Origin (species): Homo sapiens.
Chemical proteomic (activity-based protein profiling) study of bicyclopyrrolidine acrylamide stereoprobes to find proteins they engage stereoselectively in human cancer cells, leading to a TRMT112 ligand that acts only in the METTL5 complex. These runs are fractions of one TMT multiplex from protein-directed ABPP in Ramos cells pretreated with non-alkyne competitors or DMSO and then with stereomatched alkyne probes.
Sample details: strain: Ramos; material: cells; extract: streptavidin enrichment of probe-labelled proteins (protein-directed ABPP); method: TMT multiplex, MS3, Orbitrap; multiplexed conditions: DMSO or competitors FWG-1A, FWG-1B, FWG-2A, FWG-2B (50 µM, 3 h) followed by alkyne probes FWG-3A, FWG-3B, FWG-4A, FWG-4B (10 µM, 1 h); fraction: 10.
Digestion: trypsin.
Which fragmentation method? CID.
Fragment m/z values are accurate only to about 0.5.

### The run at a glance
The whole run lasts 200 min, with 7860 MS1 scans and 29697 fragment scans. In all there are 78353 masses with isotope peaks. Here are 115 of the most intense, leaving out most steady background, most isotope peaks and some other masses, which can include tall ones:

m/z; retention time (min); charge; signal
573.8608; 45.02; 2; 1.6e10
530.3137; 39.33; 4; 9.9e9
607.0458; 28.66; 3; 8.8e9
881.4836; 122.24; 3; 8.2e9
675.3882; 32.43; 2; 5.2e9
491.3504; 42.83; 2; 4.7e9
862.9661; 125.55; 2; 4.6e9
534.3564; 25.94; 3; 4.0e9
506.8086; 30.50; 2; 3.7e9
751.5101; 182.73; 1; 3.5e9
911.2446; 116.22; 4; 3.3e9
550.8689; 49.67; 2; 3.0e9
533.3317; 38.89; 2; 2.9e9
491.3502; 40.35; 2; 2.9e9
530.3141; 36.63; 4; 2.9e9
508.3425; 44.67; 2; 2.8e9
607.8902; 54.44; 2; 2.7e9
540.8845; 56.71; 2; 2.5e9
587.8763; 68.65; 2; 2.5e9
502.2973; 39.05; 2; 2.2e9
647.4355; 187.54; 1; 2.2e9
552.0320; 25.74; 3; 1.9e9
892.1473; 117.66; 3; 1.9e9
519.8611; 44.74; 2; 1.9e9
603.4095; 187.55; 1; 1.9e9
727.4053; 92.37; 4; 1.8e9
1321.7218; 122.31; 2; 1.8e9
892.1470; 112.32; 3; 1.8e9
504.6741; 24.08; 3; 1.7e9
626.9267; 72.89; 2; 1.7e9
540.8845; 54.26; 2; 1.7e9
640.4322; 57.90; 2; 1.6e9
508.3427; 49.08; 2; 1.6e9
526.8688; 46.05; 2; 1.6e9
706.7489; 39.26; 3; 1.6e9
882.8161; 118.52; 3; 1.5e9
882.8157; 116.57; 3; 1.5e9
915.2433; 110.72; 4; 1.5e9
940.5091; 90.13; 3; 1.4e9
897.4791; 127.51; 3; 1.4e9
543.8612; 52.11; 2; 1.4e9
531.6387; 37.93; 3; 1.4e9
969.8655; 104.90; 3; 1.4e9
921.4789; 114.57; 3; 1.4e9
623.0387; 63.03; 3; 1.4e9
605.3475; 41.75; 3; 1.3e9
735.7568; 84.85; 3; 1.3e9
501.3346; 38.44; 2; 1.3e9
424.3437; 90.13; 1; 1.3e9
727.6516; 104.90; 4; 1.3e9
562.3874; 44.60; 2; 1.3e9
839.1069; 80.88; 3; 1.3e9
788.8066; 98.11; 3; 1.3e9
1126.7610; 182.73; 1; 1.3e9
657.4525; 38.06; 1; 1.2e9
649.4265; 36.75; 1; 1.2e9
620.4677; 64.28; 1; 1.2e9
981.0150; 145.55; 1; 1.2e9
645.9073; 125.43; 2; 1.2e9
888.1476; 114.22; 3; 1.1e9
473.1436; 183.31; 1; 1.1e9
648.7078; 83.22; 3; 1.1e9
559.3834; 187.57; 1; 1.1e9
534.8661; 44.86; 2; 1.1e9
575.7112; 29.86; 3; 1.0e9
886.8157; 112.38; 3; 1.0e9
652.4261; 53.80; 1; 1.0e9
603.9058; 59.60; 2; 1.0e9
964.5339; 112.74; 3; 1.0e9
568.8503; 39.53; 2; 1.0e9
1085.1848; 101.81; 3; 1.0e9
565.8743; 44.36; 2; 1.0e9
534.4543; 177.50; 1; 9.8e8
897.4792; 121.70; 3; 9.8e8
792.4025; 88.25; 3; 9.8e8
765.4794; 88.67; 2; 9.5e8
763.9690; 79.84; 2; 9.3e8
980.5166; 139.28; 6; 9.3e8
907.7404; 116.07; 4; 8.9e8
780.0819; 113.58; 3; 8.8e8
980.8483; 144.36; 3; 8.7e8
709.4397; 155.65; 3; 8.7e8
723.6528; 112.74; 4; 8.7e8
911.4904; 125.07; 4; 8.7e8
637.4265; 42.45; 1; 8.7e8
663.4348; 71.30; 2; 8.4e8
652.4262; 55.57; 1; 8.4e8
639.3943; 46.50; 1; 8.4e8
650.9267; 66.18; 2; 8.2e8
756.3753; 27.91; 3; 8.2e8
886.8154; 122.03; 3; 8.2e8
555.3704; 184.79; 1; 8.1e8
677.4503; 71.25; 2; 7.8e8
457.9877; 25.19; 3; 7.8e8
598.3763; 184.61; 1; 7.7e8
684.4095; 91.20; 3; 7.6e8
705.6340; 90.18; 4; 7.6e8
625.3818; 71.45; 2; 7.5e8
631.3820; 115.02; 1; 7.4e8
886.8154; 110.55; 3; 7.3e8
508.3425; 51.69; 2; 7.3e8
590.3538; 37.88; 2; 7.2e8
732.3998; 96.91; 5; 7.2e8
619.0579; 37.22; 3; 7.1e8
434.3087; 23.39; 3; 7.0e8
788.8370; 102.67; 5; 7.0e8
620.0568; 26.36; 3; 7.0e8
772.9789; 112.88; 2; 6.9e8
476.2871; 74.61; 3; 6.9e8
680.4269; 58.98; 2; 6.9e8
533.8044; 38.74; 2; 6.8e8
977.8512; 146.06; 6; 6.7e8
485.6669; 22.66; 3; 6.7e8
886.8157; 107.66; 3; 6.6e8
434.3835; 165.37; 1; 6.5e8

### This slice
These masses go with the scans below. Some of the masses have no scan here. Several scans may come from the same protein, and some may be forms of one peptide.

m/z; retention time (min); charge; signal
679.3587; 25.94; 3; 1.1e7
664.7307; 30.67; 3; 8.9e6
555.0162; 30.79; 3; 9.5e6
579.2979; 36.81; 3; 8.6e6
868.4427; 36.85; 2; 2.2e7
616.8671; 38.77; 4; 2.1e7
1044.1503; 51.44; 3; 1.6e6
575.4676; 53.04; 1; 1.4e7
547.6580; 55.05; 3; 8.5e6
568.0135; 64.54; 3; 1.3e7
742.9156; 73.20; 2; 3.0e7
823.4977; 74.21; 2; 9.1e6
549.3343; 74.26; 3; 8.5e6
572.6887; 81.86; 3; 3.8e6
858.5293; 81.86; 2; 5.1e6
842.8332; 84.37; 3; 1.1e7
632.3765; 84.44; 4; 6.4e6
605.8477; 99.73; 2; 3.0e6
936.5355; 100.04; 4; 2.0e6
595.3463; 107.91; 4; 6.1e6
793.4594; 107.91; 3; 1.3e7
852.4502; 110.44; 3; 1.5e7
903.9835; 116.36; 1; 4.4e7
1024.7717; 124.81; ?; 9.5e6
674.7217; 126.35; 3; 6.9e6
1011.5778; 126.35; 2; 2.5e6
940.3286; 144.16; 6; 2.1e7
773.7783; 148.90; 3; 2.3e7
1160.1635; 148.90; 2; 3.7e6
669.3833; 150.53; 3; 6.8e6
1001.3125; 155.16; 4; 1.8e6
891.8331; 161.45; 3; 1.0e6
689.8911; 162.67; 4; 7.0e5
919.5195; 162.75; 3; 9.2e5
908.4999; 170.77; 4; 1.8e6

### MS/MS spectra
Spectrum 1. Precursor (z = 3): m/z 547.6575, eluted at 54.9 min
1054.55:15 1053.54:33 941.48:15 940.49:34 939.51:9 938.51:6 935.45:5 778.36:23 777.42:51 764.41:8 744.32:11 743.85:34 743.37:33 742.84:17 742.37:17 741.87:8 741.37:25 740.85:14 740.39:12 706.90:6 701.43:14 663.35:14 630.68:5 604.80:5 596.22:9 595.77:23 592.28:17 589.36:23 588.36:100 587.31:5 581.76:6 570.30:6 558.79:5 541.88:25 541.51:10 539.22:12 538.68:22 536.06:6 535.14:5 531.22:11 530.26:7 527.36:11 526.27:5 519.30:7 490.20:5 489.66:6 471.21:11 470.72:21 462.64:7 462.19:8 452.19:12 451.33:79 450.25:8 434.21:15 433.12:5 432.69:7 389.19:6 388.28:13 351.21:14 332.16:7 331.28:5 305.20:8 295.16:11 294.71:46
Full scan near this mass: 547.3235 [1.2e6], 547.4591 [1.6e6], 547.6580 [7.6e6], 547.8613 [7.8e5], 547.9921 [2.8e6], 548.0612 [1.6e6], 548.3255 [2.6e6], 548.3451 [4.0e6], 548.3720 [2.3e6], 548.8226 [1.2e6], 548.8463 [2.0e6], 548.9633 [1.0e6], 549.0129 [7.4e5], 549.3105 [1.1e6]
Peaks accounted for:
  451.33 y1 +K(tmtpro)
  588.36 y2 +H
  294.71 y2++
  701.43 y3 +L
  432.69 y4++ +Y
  581.76 y7++ +LAN
  388.28 y7+++
  592.28 b3 +(tmtpro)-SSL
  663.35 b4 +A
  332.16 b4++
  777.42 b5 +N
  940.49 b6 +Y
  470.72 b6++
  1053.54 b7 +L
  527.36 b7++
  595.77 b8++ +H
  570.30 y2-H2O
  541.88 precursor-H2O+++
  452.19 y1 isotope
  589.36 y2 isotope
  778.36 b5 isotope
  941.48 b6 isotope
  1054.55 b7 isotope
Putative IDs:
* (tmtpro)-SSLANYLHK(tmtpro) (prob. 99%)

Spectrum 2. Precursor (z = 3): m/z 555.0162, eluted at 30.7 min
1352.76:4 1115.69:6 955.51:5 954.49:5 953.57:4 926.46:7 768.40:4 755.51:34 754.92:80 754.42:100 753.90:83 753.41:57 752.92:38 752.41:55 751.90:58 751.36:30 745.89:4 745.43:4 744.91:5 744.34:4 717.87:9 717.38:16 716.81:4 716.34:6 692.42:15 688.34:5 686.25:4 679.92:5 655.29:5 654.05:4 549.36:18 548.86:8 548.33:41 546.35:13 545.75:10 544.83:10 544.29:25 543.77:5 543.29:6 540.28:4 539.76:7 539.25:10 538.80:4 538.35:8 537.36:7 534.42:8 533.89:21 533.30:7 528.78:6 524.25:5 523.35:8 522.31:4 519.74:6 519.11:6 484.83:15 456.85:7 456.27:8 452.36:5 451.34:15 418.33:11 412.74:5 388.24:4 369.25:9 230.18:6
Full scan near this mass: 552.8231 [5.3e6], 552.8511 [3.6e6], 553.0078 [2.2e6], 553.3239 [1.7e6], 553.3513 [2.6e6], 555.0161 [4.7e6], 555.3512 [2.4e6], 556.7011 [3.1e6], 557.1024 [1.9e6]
Peaks accounted for:
  451.34 y1 +K(tmtpro)
  548.33 y2 +P
  752.41 y4 +GF
  926.46 y6 +SS
  369.25 b1++ +(tmtpro)-K(tmtpro)
  412.74 b2++ +S
  456.27 b3++ +S
  484.83 b4++ +G
  1115.69 b5 +F
  452.36 y1 isotope
Putative IDs:
* (tmtpro)-K(tmtpro)SSGFPK(tmtpro) (prob. 90%)

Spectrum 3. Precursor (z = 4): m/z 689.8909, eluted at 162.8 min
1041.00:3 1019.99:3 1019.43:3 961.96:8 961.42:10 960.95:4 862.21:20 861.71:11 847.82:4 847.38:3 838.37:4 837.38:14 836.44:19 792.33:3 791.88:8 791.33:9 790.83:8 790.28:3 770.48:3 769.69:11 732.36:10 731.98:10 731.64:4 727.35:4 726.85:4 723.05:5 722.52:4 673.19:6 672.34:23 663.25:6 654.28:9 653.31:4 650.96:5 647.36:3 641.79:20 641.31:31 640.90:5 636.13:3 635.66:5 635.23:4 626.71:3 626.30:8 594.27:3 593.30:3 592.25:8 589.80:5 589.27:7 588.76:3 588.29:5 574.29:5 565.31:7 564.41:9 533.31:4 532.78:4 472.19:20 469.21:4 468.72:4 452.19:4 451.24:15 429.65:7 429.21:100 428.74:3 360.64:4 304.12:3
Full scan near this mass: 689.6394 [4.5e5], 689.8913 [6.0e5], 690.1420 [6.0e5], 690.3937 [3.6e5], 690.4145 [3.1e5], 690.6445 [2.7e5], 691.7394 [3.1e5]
Peaks accounted for:
  791.33 y10++
  961.42 y13++ +PEL
  641.31 y13+++
  592.25 b3 +(tmtpro)-SIS
  836.44 b5 +PF
  564.41 a3
  593.30 b3 isotope
Putative IDs:
* (tmtpro)-SISPFPELEQFLQDTIK(tmtpro)R (prob. 99%)

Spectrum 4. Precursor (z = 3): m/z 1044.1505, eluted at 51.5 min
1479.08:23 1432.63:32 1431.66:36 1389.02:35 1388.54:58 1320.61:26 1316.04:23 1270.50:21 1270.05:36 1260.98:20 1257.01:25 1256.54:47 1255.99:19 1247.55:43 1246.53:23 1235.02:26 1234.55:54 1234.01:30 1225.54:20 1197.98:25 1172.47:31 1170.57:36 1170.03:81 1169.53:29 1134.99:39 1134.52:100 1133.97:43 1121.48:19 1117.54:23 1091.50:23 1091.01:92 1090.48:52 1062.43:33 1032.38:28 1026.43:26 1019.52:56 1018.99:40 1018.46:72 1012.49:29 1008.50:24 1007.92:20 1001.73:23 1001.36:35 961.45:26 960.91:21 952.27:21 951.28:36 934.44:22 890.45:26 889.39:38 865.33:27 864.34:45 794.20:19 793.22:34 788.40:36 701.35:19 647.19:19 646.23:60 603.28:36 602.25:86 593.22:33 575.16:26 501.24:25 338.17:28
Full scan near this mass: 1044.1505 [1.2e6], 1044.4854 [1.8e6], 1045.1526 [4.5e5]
Peaks accounted for:
  338.17 y2 +YR
  501.24 y3 +Y
  602.25 y4 +T
  701.35 y5 +V
  788.40 y6 +S
  889.39 y7 +T
  1018.46 y8 +E
  1117.54 y9 +V
  1246.53 y10 +E
  1431.66 y12 +GQ
  961.45 y14++ +GK(tmtpro)
  1018.99 y15++ +D
  1062.43 y16++ +S
  1091.01 y17++ +G
  1134.52 y18++ +S
  1170.03 y19++ +A
  1234.55 y20++ +E
  1270.05 y21++ +A
  1320.61 y22++ +T
  593.22 b6
  793.22 b8 +AE
  864.34 b9 +A
  951.28 b10 +S
  1008.50 b11 +G
  1007.92 b18++
  1121.48 b20++ +VE
  1172.47 b21++ +T
  1316.04 b24++ +SVT
  1479.08 b26++ +YY
  575.16 b6-H2O
  646.23 b7-H2O
  1255.99 b23-H2O++
  1225.54 y20-NH3++ or y20-H2O++
  603.28 y4 isotope
  647.19 b7-H2O isotope
  794.20 b8 isotope
  865.33 b9 isotope
  890.45 y7 isotope
  952.27 b10 isotope
  1432.63 y12 isotope
Putative IDs:
* (ac)-SGSM(ox)ATAEASGSDGK(tmtpro)GQEVETSVTYYR (prob. 99%)

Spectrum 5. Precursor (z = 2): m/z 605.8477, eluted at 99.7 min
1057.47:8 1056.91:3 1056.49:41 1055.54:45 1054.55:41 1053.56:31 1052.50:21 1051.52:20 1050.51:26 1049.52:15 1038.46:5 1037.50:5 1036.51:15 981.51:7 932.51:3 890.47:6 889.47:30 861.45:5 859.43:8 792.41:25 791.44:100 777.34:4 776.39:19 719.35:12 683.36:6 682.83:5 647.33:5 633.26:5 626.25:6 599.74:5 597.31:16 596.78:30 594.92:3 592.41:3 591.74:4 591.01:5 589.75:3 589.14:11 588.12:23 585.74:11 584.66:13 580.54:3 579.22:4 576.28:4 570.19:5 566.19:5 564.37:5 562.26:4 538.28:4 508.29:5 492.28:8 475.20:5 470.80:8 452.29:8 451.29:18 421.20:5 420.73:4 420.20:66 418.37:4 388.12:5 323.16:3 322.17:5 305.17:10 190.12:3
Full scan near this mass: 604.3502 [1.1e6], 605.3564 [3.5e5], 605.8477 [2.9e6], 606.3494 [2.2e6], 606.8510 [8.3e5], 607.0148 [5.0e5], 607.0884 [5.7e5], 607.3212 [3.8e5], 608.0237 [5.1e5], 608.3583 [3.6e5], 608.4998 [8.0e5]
Peaks accounted for:
  322.17 y2 +FR
  492.28 y4 +GI
  791.44 y6 +WI
  420.20 b1 +(tmtpro)-D
  719.35 b3 +WI
  776.39 b4 +G
  889.47 b5 +I
  1036.51 b6 +F
  305.17 y2-NH3
  475.20 y4-NH3
  861.45 a5
  596.78 precursor-H2O++
  777.34 b4 isotope
  792.41 y6 isotope
  890.47 b5 isotope
  1037.50 b6 isotope
Putative IDs:
* (tmtpro)-DWIGIFR (prob. 90%)

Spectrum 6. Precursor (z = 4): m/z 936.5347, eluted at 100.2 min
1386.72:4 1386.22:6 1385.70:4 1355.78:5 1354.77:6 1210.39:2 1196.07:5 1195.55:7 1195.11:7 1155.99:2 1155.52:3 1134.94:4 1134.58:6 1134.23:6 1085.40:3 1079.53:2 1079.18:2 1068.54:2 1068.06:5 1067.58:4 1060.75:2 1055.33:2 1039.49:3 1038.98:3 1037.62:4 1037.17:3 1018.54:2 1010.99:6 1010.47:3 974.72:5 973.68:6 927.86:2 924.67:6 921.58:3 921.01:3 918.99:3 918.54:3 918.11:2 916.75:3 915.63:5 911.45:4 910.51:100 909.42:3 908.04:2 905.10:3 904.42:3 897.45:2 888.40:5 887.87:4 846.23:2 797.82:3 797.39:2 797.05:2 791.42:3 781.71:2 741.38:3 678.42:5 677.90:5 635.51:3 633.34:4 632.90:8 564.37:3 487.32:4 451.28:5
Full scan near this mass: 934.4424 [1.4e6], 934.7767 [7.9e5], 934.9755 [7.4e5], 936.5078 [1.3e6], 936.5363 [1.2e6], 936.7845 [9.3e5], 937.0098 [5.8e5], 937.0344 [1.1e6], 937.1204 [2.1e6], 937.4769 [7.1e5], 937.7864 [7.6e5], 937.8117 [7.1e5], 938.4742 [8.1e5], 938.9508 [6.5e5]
Peaks accounted for:
  451.28 y1 +K(tmtpro)
  564.37 y2 +L
  635.51 y3 +A
  973.68 y6 +PQL
  1354.77 y11
  918.99 y17++
  1134.58 y22++
  1067.58 b19++
  910.51 y17-NH3++ or y17-H2O++
  1355.78 y11 isotope
Putative IDs:
* (tmtpro)-LK(tmtpro)GSGGGVPGGSETGGLGGPGTPGGGLPQLALK(tmtpro) (prob. 90%)

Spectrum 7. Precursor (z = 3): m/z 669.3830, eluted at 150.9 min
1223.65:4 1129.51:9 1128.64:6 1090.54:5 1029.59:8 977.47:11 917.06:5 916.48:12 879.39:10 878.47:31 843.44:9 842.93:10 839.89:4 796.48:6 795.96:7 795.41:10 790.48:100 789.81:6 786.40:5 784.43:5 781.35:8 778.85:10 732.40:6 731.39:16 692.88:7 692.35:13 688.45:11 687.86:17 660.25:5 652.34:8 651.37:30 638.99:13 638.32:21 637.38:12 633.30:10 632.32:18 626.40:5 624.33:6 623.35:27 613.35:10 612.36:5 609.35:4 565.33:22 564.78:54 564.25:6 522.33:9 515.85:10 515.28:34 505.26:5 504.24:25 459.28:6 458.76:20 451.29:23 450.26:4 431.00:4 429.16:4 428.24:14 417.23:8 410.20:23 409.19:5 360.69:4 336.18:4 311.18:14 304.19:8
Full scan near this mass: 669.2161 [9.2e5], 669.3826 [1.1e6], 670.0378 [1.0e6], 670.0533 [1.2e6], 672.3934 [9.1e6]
Peaks accounted for:
  304.19 y2 +ER
  417.23 y3 +I
  504.24 y4 +S
  632.32 y5 +Q
  731.39 y6 +V
  878.47 y7 +F
  977.47 y8 +V
  1090.54 y9 +L
  692.88 y12++ +PPV
  623.35 b3 +(tmtpro)-GFN
  916.48 b6 +PPV
  458.76 b6++
  1029.59 b7 +L
  515.28 b7++
  1128.64 b8 +V
  564.78 b8++
  638.32 b9++ +F
  687.86 b10++ +V
  795.41 b12++ +QS
  786.40 b12-H2O++
  842.93 b13-H2O++
  505.26 y4 isotope
  624.33 b3 isotope
  633.30 y5 isotope
  732.40 y6 isotope
  879.39 y7 isotope
Putative IDs:
* (tmtpro)-GFNPPVLVFVQSIER (prob. 99%)

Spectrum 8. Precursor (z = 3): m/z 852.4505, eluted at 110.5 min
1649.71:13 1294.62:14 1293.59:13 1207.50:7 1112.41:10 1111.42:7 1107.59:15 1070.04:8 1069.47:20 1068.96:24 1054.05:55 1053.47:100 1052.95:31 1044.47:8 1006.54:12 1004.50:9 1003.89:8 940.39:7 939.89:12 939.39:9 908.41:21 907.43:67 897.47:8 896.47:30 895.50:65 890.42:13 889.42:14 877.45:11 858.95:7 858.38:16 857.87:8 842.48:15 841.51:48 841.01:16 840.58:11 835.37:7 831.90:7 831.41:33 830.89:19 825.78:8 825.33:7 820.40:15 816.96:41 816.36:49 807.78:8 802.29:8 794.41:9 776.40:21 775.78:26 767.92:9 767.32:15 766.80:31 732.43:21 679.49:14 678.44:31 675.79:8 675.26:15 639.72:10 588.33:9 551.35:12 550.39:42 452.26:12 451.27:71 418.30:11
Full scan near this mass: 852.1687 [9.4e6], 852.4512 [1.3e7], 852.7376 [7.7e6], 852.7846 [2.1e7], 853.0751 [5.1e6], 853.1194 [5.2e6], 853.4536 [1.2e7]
Peaks accounted for:
  451.27 y1 +K(tmtpro)
  550.39 y2 +V
  678.44 y3 +Q
  841.51 y4 +Y
  1004.50 y5 +Y
  831.41 y11++
  1069.47 y16++
  418.30 b1 +(tmtpro)-L
  588.33 b3 +GL
  732.43 b5 +GS
  895.50 b6 +Y
  1107.59 b8 +PD
  1293.59 b9 +W
  675.79 b10++ +G
  776.40 b12++ +SN
  858.38 b13++ +Y
  939.89 b14++ +Y
  1003.89 b15++ +Q
  1053.47 b16++ +V
  877.45 b6-H2O
  767.32 b12-H2O++
  452.26 y1 isotope
  551.35 y2 isotope
  679.49 y3 isotope
  842.48 y4 isotope
  896.47 b6 isotope
Putative IDs:
* (tmtpro)-LGLGSYPDWGSNYYQVK(tmtpro) (prob. 99%)

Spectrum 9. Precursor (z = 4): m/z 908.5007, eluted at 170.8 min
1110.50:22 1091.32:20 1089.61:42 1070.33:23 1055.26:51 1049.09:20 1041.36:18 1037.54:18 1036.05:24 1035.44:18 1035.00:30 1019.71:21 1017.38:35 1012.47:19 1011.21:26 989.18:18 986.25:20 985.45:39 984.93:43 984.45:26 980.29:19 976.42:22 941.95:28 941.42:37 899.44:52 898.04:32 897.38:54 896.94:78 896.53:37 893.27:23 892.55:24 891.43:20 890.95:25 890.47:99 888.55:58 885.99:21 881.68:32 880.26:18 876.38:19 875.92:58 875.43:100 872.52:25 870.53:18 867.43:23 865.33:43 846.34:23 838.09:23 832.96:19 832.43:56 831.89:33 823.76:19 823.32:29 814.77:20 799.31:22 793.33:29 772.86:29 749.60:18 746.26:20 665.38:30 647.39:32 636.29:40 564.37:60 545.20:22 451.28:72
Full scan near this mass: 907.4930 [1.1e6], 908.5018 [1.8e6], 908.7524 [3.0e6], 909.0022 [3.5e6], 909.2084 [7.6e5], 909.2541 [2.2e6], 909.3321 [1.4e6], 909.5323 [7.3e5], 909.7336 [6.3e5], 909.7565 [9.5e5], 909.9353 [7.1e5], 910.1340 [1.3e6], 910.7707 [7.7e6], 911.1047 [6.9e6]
Peaks accounted for:
  451.28 y1 +K(tmtpro)
  564.37 y2 +L
  665.38 y3 +T
  793.33 y4 +Q
  984.45 y15++
  1035.00 y16++ +T
  976.42 b7
  1089.61 b8 +L
  832.43 b14++
  941.42 b16++ +FA
  985.45 b17++ +S
Putative IDs:
* (tmtpro)-ASGSLQQLSLDSATFASPQDFGLVLQTLK(tmtpro) (prob. 90%)

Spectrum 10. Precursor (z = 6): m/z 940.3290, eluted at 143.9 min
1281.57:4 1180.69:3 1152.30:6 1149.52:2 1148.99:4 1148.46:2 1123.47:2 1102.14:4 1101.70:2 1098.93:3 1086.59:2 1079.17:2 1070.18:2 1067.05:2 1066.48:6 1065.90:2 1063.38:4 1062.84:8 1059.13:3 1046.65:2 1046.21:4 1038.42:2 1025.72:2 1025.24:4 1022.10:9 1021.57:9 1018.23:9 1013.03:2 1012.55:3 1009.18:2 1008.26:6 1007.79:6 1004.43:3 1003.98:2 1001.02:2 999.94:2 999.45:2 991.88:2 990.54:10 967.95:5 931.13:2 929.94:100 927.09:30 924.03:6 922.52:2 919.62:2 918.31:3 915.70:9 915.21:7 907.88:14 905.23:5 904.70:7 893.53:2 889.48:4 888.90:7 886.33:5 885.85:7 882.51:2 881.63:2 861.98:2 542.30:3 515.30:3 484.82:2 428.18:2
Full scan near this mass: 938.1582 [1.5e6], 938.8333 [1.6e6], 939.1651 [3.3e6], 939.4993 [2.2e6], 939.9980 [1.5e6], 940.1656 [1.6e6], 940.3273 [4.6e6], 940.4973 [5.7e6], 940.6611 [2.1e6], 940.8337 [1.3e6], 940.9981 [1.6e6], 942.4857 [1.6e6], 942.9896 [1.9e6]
Peaks accounted for: nothing assigned
Putative IDs: unidentified

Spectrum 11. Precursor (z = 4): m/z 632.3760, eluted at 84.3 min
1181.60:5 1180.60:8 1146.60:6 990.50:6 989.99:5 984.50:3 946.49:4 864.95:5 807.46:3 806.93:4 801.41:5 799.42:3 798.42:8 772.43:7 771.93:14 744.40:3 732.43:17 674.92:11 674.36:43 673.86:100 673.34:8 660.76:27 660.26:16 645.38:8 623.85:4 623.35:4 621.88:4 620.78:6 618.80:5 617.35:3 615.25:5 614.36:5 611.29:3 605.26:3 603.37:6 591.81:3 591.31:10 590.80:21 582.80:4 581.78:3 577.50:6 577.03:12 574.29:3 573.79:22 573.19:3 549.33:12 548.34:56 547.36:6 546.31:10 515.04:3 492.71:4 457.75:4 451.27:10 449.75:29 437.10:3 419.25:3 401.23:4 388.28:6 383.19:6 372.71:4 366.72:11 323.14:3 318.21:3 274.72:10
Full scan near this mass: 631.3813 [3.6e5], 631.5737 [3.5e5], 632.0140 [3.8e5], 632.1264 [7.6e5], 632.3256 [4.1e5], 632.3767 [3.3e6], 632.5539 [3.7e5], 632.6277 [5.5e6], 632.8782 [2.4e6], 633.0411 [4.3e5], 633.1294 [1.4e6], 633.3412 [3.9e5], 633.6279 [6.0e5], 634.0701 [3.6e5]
Peaks accounted for:
  451.27 y1 +K(tmtpro)
  548.34 y2 +P
  274.72 y2++
  318.21 y3++ +S
  798.42 y4 +Y
  984.50 y5 +W
  492.71 y5++
  1180.60 y7 +PV
  590.80 y7++
  806.93 y8++ +K(tmtpro)
  419.25 b1 +(tmtpro)-N
  645.38 b3 +PE
  744.40 b4 +V
  801.41 b5 +G
  673.86 b7++ +LK(tmtpro)
  771.93 b9++ +PV
  864.95 b10++ +W
  946.49 b11++ +Y
  989.99 b12++ +S
  549.33 y2 isotope
  799.42 y4 isotope
  1181.60 y7 isotope
Putative IDs:
* (tmtpro)-NPEVGLK(tmtpro)PVWYSPK(tmtpro) (prob. 99%)

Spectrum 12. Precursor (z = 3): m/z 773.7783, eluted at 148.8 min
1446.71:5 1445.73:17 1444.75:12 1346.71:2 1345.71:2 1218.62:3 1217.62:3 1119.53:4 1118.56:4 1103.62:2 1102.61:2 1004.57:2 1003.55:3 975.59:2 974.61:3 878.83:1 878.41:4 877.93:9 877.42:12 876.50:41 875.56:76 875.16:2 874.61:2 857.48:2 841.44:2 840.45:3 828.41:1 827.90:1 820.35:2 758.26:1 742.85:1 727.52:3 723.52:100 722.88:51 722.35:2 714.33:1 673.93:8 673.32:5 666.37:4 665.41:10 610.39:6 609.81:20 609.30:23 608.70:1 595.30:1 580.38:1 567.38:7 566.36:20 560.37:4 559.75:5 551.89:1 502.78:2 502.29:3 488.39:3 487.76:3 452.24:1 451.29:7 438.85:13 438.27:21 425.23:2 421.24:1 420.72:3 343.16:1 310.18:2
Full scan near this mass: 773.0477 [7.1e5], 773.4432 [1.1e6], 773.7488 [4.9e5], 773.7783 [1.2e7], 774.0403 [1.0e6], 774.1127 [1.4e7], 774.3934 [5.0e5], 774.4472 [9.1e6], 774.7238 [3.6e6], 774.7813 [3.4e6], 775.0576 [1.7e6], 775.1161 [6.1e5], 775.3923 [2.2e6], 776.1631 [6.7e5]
Peaks accounted for:
  451.29 y1 +K(tmtpro)
  566.36 y2 +D
  665.41 y3 +V
  875.56 y5 +PI
  438.27 y5++
  974.61 y6 +V
  487.76 y6++
  580.38 b2 +(tmtpro)-FQ
  727.52 b3 +F
  840.45 b4 +L
  1003.55 b5 +Y
  1118.56 b6 +D
  1217.62 b7 +V
  609.30 b7++
  1345.71 b8 +Q
  673.32 b8++
  1444.75 b9 +V
  722.88 b9++
  877.93 b12++ +PIV
  567.38 y2 isotope
  666.37 y3 isotope
  841.44 b4 isotope
  876.50 y5 isotope
Putative IDs:
* (tmtpro)-FQFLYDVQVPIVDK(tmtpro) (prob. 99%)

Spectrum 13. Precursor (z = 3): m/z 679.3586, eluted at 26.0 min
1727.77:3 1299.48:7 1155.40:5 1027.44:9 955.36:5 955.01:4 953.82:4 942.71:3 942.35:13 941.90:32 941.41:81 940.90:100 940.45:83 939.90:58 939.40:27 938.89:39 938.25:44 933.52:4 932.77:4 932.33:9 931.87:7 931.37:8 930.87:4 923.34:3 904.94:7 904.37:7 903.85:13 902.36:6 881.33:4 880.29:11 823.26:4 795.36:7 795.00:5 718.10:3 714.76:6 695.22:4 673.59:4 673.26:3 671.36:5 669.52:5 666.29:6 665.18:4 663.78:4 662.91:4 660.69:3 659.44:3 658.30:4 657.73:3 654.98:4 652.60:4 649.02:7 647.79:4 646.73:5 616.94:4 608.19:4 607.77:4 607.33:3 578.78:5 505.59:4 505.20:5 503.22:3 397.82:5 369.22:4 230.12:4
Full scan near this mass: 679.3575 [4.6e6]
Peaks accounted for:
  608.19 y4
  695.22 y5 +S
  823.26 y6 +Q
  880.29 y7 +G
  1027.44 y8 +F
  1155.40 y9 +Q
  1299.48 y11 +GS
  369.22 b1++ +(tmtpro)-K(tmtpro)
  397.82 b2++ +G
  607.33 b6++
  671.36 b7++ +Q
  714.76 b8++ +S
  795.00 b9++ +C(cam)
  931.37 b11++ +C(cam)L
Putative IDs:
* (tmtpro)-K(tmtpro)GSQFGQSC(cam)C(cam)LR (prob. 90%)

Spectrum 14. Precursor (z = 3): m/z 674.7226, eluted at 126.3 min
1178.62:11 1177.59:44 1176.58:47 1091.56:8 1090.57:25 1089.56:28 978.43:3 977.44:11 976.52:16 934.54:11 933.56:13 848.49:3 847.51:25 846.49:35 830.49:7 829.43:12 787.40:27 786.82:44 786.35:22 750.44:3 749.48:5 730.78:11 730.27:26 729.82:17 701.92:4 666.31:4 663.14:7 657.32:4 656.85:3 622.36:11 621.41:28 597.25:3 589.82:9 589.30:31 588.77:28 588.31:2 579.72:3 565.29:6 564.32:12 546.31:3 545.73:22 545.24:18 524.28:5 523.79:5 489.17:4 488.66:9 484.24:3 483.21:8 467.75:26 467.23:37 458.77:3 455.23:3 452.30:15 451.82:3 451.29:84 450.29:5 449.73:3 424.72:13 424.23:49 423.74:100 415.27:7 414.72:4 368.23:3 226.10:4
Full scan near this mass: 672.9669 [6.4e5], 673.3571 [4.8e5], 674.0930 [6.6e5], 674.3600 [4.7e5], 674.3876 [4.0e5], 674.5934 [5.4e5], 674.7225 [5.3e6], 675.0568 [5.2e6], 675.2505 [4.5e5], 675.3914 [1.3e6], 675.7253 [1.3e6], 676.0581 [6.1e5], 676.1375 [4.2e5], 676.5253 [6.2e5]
Peaks accounted for:
  451.29 y1 +K(tmtpro)
  226.10 y1++
  564.32 y2 +L
  621.41 y3 +G
  749.48 y4 +Q
  846.49 y5 +P
  423.74 y5++
  933.56 y6 +S
  467.23 y6++
  524.28 y7++ +I
  597.25 y8++ +F
  666.31 b3 +(tmtpro)-FDV
  829.43 b4 +Y
  976.52 b5 +F
  1089.56 b6 +I
  545.73 b6++
  1176.58 b7 +S
  589.30 b7++
  730.27 b10++ +PQG
  786.82 b11++ +L
  424.23 a1
  565.29 y2 isotope
  622.36 y3 isotope
  750.44 y4 isotope
  830.49 b4 isotope
  977.44 b5 isotope
  1177.59 b7 isotope
Putative IDs:
* (tmtpro)-FDVYFISPQGLK(tmtpro) (prob. 99%)

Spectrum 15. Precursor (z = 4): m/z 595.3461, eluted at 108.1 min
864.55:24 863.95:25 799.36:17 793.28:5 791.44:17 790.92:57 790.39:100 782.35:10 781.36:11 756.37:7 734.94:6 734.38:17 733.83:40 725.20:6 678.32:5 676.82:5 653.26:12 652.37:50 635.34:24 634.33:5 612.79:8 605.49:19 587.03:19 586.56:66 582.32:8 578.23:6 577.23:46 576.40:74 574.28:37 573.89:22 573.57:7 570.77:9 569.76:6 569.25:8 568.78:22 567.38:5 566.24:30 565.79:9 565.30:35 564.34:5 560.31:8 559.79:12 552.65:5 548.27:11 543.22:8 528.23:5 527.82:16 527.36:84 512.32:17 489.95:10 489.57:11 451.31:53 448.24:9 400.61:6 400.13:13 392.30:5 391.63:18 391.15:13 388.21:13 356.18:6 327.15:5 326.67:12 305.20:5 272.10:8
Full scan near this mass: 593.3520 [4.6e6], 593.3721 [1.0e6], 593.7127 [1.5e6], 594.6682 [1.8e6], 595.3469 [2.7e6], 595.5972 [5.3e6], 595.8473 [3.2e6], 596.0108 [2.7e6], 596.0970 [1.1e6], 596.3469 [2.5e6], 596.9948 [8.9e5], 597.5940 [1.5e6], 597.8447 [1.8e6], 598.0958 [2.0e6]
Peaks accounted for:
  451.31 y1 +K(tmtpro)
  565.30 y2 +N
  652.37 y3 +S
  326.67 y3++
  799.36 y4 +F
  678.32 y9++
  356.18 b4++
  448.24 b6++ +AL
  512.32 b7++ +Q
  568.78 b8++ +I
  676.82 b10++ +SE
  733.83 b11++ +N
  790.39 b12++ +L
  863.95 b13++ +F
  548.27 y2-NH3
  634.33 y3-H2O
  635.34 y3-NH3
  781.36 y4-H2O or b12-H2O++
  653.26 y3 isotope
Putative IDs:
* (tmtpro)-VHGLALQISENLFSNK(tmtpro) (prob. 99%)

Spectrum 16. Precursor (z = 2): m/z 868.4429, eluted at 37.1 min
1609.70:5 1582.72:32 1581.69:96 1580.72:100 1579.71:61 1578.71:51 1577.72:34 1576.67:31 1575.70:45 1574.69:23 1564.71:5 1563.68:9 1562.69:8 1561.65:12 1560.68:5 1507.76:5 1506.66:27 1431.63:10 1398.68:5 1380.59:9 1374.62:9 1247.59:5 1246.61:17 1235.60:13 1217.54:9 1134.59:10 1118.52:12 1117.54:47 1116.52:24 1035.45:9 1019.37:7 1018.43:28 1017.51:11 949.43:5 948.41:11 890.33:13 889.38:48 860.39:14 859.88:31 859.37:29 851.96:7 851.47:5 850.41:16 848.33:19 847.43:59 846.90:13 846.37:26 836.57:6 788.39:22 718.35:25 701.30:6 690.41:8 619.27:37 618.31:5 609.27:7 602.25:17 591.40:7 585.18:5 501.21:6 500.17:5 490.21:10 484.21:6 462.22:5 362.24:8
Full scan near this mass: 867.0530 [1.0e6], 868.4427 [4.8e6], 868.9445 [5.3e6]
Relative to scan 4, this peptide measures about 1394.56 Da lighter. Shared peaks include scan 4's y3, y6, y7, y8, y9 and y10.
Peaks accounted for:
  501.21 y3 +YYR
  788.39 y6 +SVT
  889.38 y7 +T
  1018.43 y8 +E
  1117.54 y9 +V
  1246.61 y10 +E
  1374.62 y11 +Q
  362.24 b1 +(tmtpro)-G
  490.21 b2 +Q
  619.27 b3 +E
  718.35 b4 +V
  847.43 b5 +E
  948.41 b6 +T
  1035.45 b7 +S
  1134.59 b8 +V
  1235.60 b9 +T
  1398.68 b10 +Y
  1561.65 b11 +Y
  484.21 y3-NH3
  585.18 y4-NH3
  1017.51 b7-H2O
  1116.52 b8-H2O
  1217.54 b9-H2O
  1380.59 b10-H2O
  462.22 a2
  591.40 a3
  690.41 a4
  602.25 y4 or b3-NH3
  859.88 precursor-H2O++
  848.33 b5 isotope
  890.33 y7 isotope
  949.43 b6 isotope
  1019.37 y8 isotope
  1118.52 y9 isotope
  1247.59 y10 isotope
  1562.69 b11 isotope
Putative IDs:
* (tmtpro)-GQEVETSVTYYR (prob. 99%)

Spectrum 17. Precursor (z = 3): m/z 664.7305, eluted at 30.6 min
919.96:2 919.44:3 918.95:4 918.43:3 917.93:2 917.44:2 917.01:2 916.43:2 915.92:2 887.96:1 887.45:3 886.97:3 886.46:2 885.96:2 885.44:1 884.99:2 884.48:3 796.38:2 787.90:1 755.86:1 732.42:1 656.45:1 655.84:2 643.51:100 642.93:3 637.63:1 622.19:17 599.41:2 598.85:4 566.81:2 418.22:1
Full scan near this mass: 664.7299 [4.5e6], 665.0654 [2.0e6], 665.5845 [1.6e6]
Peaks accounted for:
  796.38 y4
  598.85 b5++
Putative IDs:
* (tmtpro)-IQAM(ox)K(tmtpro)PM(ox)TK(tmtpro) (prob. 90%)

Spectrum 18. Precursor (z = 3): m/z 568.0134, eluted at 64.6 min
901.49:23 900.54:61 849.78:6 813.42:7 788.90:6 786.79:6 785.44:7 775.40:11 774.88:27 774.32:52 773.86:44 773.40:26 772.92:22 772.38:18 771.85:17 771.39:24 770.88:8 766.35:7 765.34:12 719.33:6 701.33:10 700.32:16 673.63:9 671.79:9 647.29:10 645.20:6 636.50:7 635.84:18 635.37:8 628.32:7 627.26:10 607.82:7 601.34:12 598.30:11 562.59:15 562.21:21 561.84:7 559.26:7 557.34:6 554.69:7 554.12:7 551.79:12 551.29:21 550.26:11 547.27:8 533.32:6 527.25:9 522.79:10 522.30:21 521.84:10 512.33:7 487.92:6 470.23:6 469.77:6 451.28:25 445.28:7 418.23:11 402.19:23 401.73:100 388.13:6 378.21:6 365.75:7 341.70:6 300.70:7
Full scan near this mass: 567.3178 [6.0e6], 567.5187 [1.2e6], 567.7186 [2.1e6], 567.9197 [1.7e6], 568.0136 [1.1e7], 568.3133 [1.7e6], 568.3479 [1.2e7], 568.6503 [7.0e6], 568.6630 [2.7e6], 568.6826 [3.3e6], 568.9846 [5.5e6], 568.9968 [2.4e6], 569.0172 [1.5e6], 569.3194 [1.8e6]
Peaks accounted for:
  601.34 y5
  700.32 y6 +V
  813.42 y7 +I
  900.54 y8 +S
  418.23 b1 +(tmtpro)-L
  401.73 b4++ +RLD
  551.29 b7++ +SIV
  607.82 b8++ +I
  671.79 b9++ +Q
  470.23 y4-H2O
  557.34 b2-NH3
  785.44 b4-NH3
  562.21 precursor-H2O+++
  901.49 y8 isotope
Putative IDs:
* (tmtpro)-LRLDSIVIQQGR (prob. 99%)

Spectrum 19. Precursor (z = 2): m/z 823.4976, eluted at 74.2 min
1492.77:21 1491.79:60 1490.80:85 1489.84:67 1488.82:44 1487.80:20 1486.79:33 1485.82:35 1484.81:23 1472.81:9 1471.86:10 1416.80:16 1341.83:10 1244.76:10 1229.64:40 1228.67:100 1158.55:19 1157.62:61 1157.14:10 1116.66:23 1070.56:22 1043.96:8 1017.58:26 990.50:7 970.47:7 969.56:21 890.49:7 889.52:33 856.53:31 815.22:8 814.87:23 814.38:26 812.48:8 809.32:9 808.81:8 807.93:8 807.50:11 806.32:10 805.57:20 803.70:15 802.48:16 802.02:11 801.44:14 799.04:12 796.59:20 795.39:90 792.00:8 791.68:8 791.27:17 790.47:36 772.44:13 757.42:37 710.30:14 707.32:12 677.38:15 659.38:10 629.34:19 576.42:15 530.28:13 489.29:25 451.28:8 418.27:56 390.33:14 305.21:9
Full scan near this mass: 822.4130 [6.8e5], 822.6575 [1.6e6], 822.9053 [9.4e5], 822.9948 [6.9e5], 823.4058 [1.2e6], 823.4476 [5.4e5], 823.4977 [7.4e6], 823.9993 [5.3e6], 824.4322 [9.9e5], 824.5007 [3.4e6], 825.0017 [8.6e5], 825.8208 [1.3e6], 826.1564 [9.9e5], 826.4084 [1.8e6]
Peaks accounted for:
  530.28 y4
  629.34 y5 +V
  757.42 y6 +Q
  856.53 y7 +V
  969.56 y8 +L
  1070.56 y9 +T
  1157.62 y10 +S
  1228.67 y11 +A
  418.27 b1 +(tmtpro)-L
  489.29 b2 +A
  576.42 b3 +S
  677.38 b4 +T
  790.47 b5 +L
  889.52 b6 +V
  1017.58 b7 +Q
  1116.66 b8 +V
  1244.76 b9 +Q
  1471.86 b11 +QV
  659.38 b4-H2O
  772.44 b5-H2O
  390.33 a1
  814.38 precursor-H2O++
  791.27 b5 isotope
  890.49 b6 isotope
  970.47 y8 isotope
  1158.55 y10 isotope
  1229.64 y11 isotope
  1472.81 b11 isotope
Putative IDs:
* (tmtpro)-LASTLVQVQQVR (prob. 99%)

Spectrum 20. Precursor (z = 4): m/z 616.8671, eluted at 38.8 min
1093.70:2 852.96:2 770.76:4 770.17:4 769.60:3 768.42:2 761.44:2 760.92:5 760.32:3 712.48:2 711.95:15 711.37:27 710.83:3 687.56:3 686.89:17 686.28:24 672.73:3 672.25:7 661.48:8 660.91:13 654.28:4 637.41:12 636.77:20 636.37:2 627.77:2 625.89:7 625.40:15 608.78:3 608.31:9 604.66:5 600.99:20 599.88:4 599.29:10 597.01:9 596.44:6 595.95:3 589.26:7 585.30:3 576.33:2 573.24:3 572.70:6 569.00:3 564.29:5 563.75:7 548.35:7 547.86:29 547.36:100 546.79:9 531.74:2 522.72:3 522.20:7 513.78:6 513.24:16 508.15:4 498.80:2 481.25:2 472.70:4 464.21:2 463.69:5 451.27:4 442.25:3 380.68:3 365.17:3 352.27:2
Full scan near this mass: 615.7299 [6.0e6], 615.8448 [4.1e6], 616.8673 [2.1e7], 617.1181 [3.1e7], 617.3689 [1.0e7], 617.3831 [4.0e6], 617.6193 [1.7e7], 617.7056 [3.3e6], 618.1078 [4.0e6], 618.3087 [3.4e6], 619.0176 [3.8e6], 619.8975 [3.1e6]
Peaks accounted for:
  451.27 y1 +K(tmtpro)
  1093.70 y4 +PLK(tmtpro)
  547.36 y4++
  597.01 y5++ +V
  625.40 y6++ +G
  660.91 y7++ +A
  711.37 y8++ +T
  589.26 b2 +(tmtpro)-M(ox)H
  760.32 b5 +GGG
  608.31 b10++
  636.77 b11++ +G
  686.28 b12++ +V
  513.24 b8-H2O++
  599.29 b10-H2O++
Putative IDs:
* (tmtpro)-M(ox)HGGGPSVTAGVPLK(tmtpro)K(tmtpro) (prob. 99%)

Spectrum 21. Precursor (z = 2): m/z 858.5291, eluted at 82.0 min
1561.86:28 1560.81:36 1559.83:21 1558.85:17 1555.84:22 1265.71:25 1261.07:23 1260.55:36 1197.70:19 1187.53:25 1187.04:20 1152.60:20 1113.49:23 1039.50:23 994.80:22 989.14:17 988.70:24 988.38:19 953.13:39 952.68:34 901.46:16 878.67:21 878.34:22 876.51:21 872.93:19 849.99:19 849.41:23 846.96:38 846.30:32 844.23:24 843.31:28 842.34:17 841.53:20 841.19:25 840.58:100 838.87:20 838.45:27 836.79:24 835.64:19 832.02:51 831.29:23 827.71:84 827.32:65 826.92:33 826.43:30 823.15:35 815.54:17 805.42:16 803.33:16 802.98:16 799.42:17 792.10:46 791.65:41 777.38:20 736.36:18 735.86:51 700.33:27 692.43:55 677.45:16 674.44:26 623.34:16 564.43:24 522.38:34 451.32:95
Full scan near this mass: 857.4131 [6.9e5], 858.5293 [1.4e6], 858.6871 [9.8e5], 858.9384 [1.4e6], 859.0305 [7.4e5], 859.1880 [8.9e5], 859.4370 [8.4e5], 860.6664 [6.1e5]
Peaks accounted for:
  451.32 y1 +K(tmtpro)
  564.43 y2 +L
  677.45 y3 +I
  840.58 y4 +Y
  1197.70 y8
  777.38 b5
  876.51 b6 +V
  1039.50 b7 +Y
  1152.60 b8 +I
  1265.71 b9 +L
  849.41 precursor-H2O++
Putative IDs:
* (tmtpro)-TISGNVYILK(tmtpro) (prob. 99%)

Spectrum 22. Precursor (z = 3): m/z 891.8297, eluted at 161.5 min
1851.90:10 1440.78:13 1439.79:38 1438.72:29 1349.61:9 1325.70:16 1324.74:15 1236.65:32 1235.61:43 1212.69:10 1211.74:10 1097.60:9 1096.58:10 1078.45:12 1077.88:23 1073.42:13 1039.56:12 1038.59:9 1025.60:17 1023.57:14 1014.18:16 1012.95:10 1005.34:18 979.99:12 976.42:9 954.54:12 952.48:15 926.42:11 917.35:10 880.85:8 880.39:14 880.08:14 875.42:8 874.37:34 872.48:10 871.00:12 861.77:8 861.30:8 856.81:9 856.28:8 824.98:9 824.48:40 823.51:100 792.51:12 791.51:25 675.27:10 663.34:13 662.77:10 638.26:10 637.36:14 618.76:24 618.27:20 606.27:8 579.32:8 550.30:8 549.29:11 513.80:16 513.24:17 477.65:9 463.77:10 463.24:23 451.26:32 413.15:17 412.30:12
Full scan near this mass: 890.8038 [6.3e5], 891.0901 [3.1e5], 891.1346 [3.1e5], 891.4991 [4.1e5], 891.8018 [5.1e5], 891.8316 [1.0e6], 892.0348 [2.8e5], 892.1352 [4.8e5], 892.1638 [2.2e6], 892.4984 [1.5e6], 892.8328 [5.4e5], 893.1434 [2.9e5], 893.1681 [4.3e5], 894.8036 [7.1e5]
Peaks accounted for:
  451.26 y1 +K(tmtpro)
  579.32 y2 +Q
  823.51 y4 +PF
  412.30 y4++
  952.48 y5 +E
  1023.57 y6 +A
  1235.61 y8 +PD
  618.27 y8++
  1349.61 y9 +N
  675.27 y9++
  824.98 y12++ +ADL
  791.51 b4
  954.54 b5 +Y
  1025.60 b6 +A
  1096.58 b7 +A
  1211.74 b8 +D
  606.27 b8++
  1324.74 b9 +L
  663.34 b9++
  1438.72 b10 +N
  861.77 b13++ +PDA
  926.42 b14++ +E
  513.24 b2-H2O or b6++
  792.51 b4 isotope
  824.48 y4 isotope
  1097.60 b7 isotope
  1236.65 y8 isotope
Putative IDs:
* (tmtpro)-LLLFYAADLNPDAEPFQK(tmtpro) (prob. 99%)

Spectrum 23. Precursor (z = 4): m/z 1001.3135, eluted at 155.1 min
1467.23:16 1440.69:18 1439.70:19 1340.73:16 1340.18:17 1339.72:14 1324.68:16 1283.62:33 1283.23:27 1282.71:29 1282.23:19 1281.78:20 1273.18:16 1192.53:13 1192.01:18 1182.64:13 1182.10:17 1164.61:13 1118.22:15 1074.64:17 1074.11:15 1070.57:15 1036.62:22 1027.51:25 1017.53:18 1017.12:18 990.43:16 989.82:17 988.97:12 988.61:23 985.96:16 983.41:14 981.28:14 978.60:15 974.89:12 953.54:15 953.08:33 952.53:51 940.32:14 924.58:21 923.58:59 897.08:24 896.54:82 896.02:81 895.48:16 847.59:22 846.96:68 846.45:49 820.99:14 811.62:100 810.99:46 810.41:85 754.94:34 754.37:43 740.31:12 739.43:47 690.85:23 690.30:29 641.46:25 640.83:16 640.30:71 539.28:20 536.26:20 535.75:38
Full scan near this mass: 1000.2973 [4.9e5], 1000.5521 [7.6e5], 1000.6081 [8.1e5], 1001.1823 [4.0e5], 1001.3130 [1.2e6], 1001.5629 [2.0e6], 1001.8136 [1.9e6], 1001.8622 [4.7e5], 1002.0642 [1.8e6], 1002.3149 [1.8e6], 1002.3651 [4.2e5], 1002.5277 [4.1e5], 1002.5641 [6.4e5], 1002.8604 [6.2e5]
Peaks accounted for:
  539.28 y5
  640.30 y6 +T
  739.43 y7 +V
  810.41 y8 +A
  923.58 y9 +L
  1036.62 y10 +L
  1164.61 y11 +Q
  1324.68 y12 +C(cam)
  1439.70 y13 +D
  985.96 y18++
  1467.23 y27++
  535.75 b4++
  640.83 b6++ +PI
  754.37 b8++ +VQ
  810.99 b9++ +I
  846.45 b10++ +A
  896.54 b11++ +V
  952.53 b12++ +I
  1017.12 b13++ +E
  1074.11 b14++ +N
  1182.10 b16++ +SE
  1282.71 b18++ +SL
  1339.72 b19++ +D
  740.31 y7 isotope
  924.58 y9 isotope
  1440.69 y13 isotope
Putative IDs:
* (tmtpro)-SVFK(tmtpro)PIVQIAVIENSESLDC(cam)QLLAVTHAGVR (prob. 99%)

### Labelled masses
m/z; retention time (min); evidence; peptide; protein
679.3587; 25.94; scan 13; (tmtpro)-K(tmtpro)GSQFGQSC(cam)C(cam)LR; EPRS1
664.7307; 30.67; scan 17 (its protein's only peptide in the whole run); (tmtpro)-IQAM(ox)K(tmtpro)PM(ox)TK(tmtpro); ARL6IP4 (rests on one peptide)
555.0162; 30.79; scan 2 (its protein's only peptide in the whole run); (tmtpro)-K(tmtpro)SSGFPK(tmtpro); ALOX5 (rests on one peptide)
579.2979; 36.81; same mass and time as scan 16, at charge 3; (tmtpro)-GQEVETSVTYYR; CYB5B
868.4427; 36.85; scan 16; (tmtpro)-GQEVETSVTYYR; CYB5B
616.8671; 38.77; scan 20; (tmtpro)-M(ox)HGGGPSVTAGVPLK(tmtpro)K(tmtpro); MTHFD1L
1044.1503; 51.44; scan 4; (ac)-SGSM(ox)ATAEASGSDGK(tmtpro)GQEVETSVTYYR; CYB5B
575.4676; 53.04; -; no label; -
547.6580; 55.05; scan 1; (tmtpro)-SSLANYLHK(tmtpro); MBD4
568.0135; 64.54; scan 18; (tmtpro)-LRLDSIVIQQGR; SMARCA5 (or a close relative)
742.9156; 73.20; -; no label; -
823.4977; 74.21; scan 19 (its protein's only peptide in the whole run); (tmtpro)-LASTLVQVQQVR; ARHGAP30 (rests on one peptide)
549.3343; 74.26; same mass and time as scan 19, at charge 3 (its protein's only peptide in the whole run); (tmtpro)-LASTLVQVQQVR; ARHGAP30 (rests on one peptide)
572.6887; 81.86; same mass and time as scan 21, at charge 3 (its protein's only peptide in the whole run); (tmtpro)-TISGNVYILK(tmtpro); MIS18BP1 (rests on one peptide)
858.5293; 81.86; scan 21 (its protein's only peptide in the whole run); (tmtpro)-TISGNVYILK(tmtpro); MIS18BP1 (rests on one peptide)
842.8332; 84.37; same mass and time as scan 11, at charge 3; (tmtpro)-NPEVGLK(tmtpro)PVWYSPK(tmtpro); EPRS1
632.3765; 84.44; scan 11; (tmtpro)-NPEVGLK(tmtpro)PVWYSPK(tmtpro); EPRS1
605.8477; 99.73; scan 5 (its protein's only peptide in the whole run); (tmtpro)-DWIGIFR; CALCOCO2 (rests on one peptide)
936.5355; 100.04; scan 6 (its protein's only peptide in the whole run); (tmtpro)-LK(tmtpro)GSGGGVPGGSETGGLGGPGTPGGGLPQLALK(tmtpro); PEX11B (rests on one peptide)
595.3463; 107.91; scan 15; (tmtpro)-VHGLALQISENLFSNK(tmtpro); MTHFD1L
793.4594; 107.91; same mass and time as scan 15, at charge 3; (tmtpro)-VHGLALQISENLFSNK(tmtpro); MTHFD1L
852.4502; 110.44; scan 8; (tmtpro)-LGLGSYPDWGSNYYQVK(tmtpro); FLAD1
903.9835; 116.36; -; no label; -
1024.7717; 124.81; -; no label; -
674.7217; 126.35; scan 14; (tmtpro)-FDVYFISPQGLK(tmtpro); MBD4
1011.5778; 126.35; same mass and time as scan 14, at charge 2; (tmtpro)-FDVYFISPQGLK(tmtpro); MBD4
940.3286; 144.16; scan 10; no label; -
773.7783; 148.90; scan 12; (tmtpro)-FQFLYDVQVPIVDK(tmtpro); MTHFD1L
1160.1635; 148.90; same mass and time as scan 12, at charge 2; (tmtpro)-FQFLYDVQVPIVDK(tmtpro); MTHFD1L
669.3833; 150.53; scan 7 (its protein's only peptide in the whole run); (tmtpro)-GFNPPVLVFVQSIER; DDX52 (rests on one peptide)
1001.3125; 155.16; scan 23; (tmtpro)-SVFK(tmtpro)PIVQIAVIENSESLDC(cam)QLLAVTHAGVR; NUP155
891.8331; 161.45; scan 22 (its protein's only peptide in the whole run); (tmtpro)-LLLFYAADLNPDAEPFQK(tmtpro); SIMC1 (rests on one peptide)
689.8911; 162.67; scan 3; (tmtpro)-SISPFPELEQFLQDTIK(tmtpro)R; FLAD1
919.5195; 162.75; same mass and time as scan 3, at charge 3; (tmtpro)-SISPFPELEQFLQDTIK(tmtpro)R; FLAD1
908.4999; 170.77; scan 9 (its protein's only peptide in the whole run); (tmtpro)-ASGSLQQLSLDSATFASPQDFGLVLQTLK(tmtpro); LRRC41 (rests on one peptide)

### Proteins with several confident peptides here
- Scans 1 and 14: 2 peptides of Methyl-CpG-binding domain protein 4 (MBD4, O95243). These scans cover residues 106-117 and 122-130 of its 580 residues.
- Scans 3 and 8: 2 peptides of FAD synthase (FLAD1, Q8NFF5). These scans cover residues 308-324 and 438-455 of its 587 residues.
- Scans 4 and 16: 2 peptides of Cytochrome b5 type B (CYB5B, O43169). These scans cover residues 2-28 of its 150 residues.
- Scans 11 and 13: 2 peptides of Bifunctional glutamate/proline--tRNA ligase (EPRS1, P07814). These scans cover residues 328-339 and 536-549 of its 1512 residues.
- Scans 12, 15 and 20: 3 peptides of Monofunctional C1-tetrahydrofolate synthase, mitochondrial (MTHFD1L, Q6UB35). These scans cover residues 153-168, 749-764 and 855-868 of its 978 residues.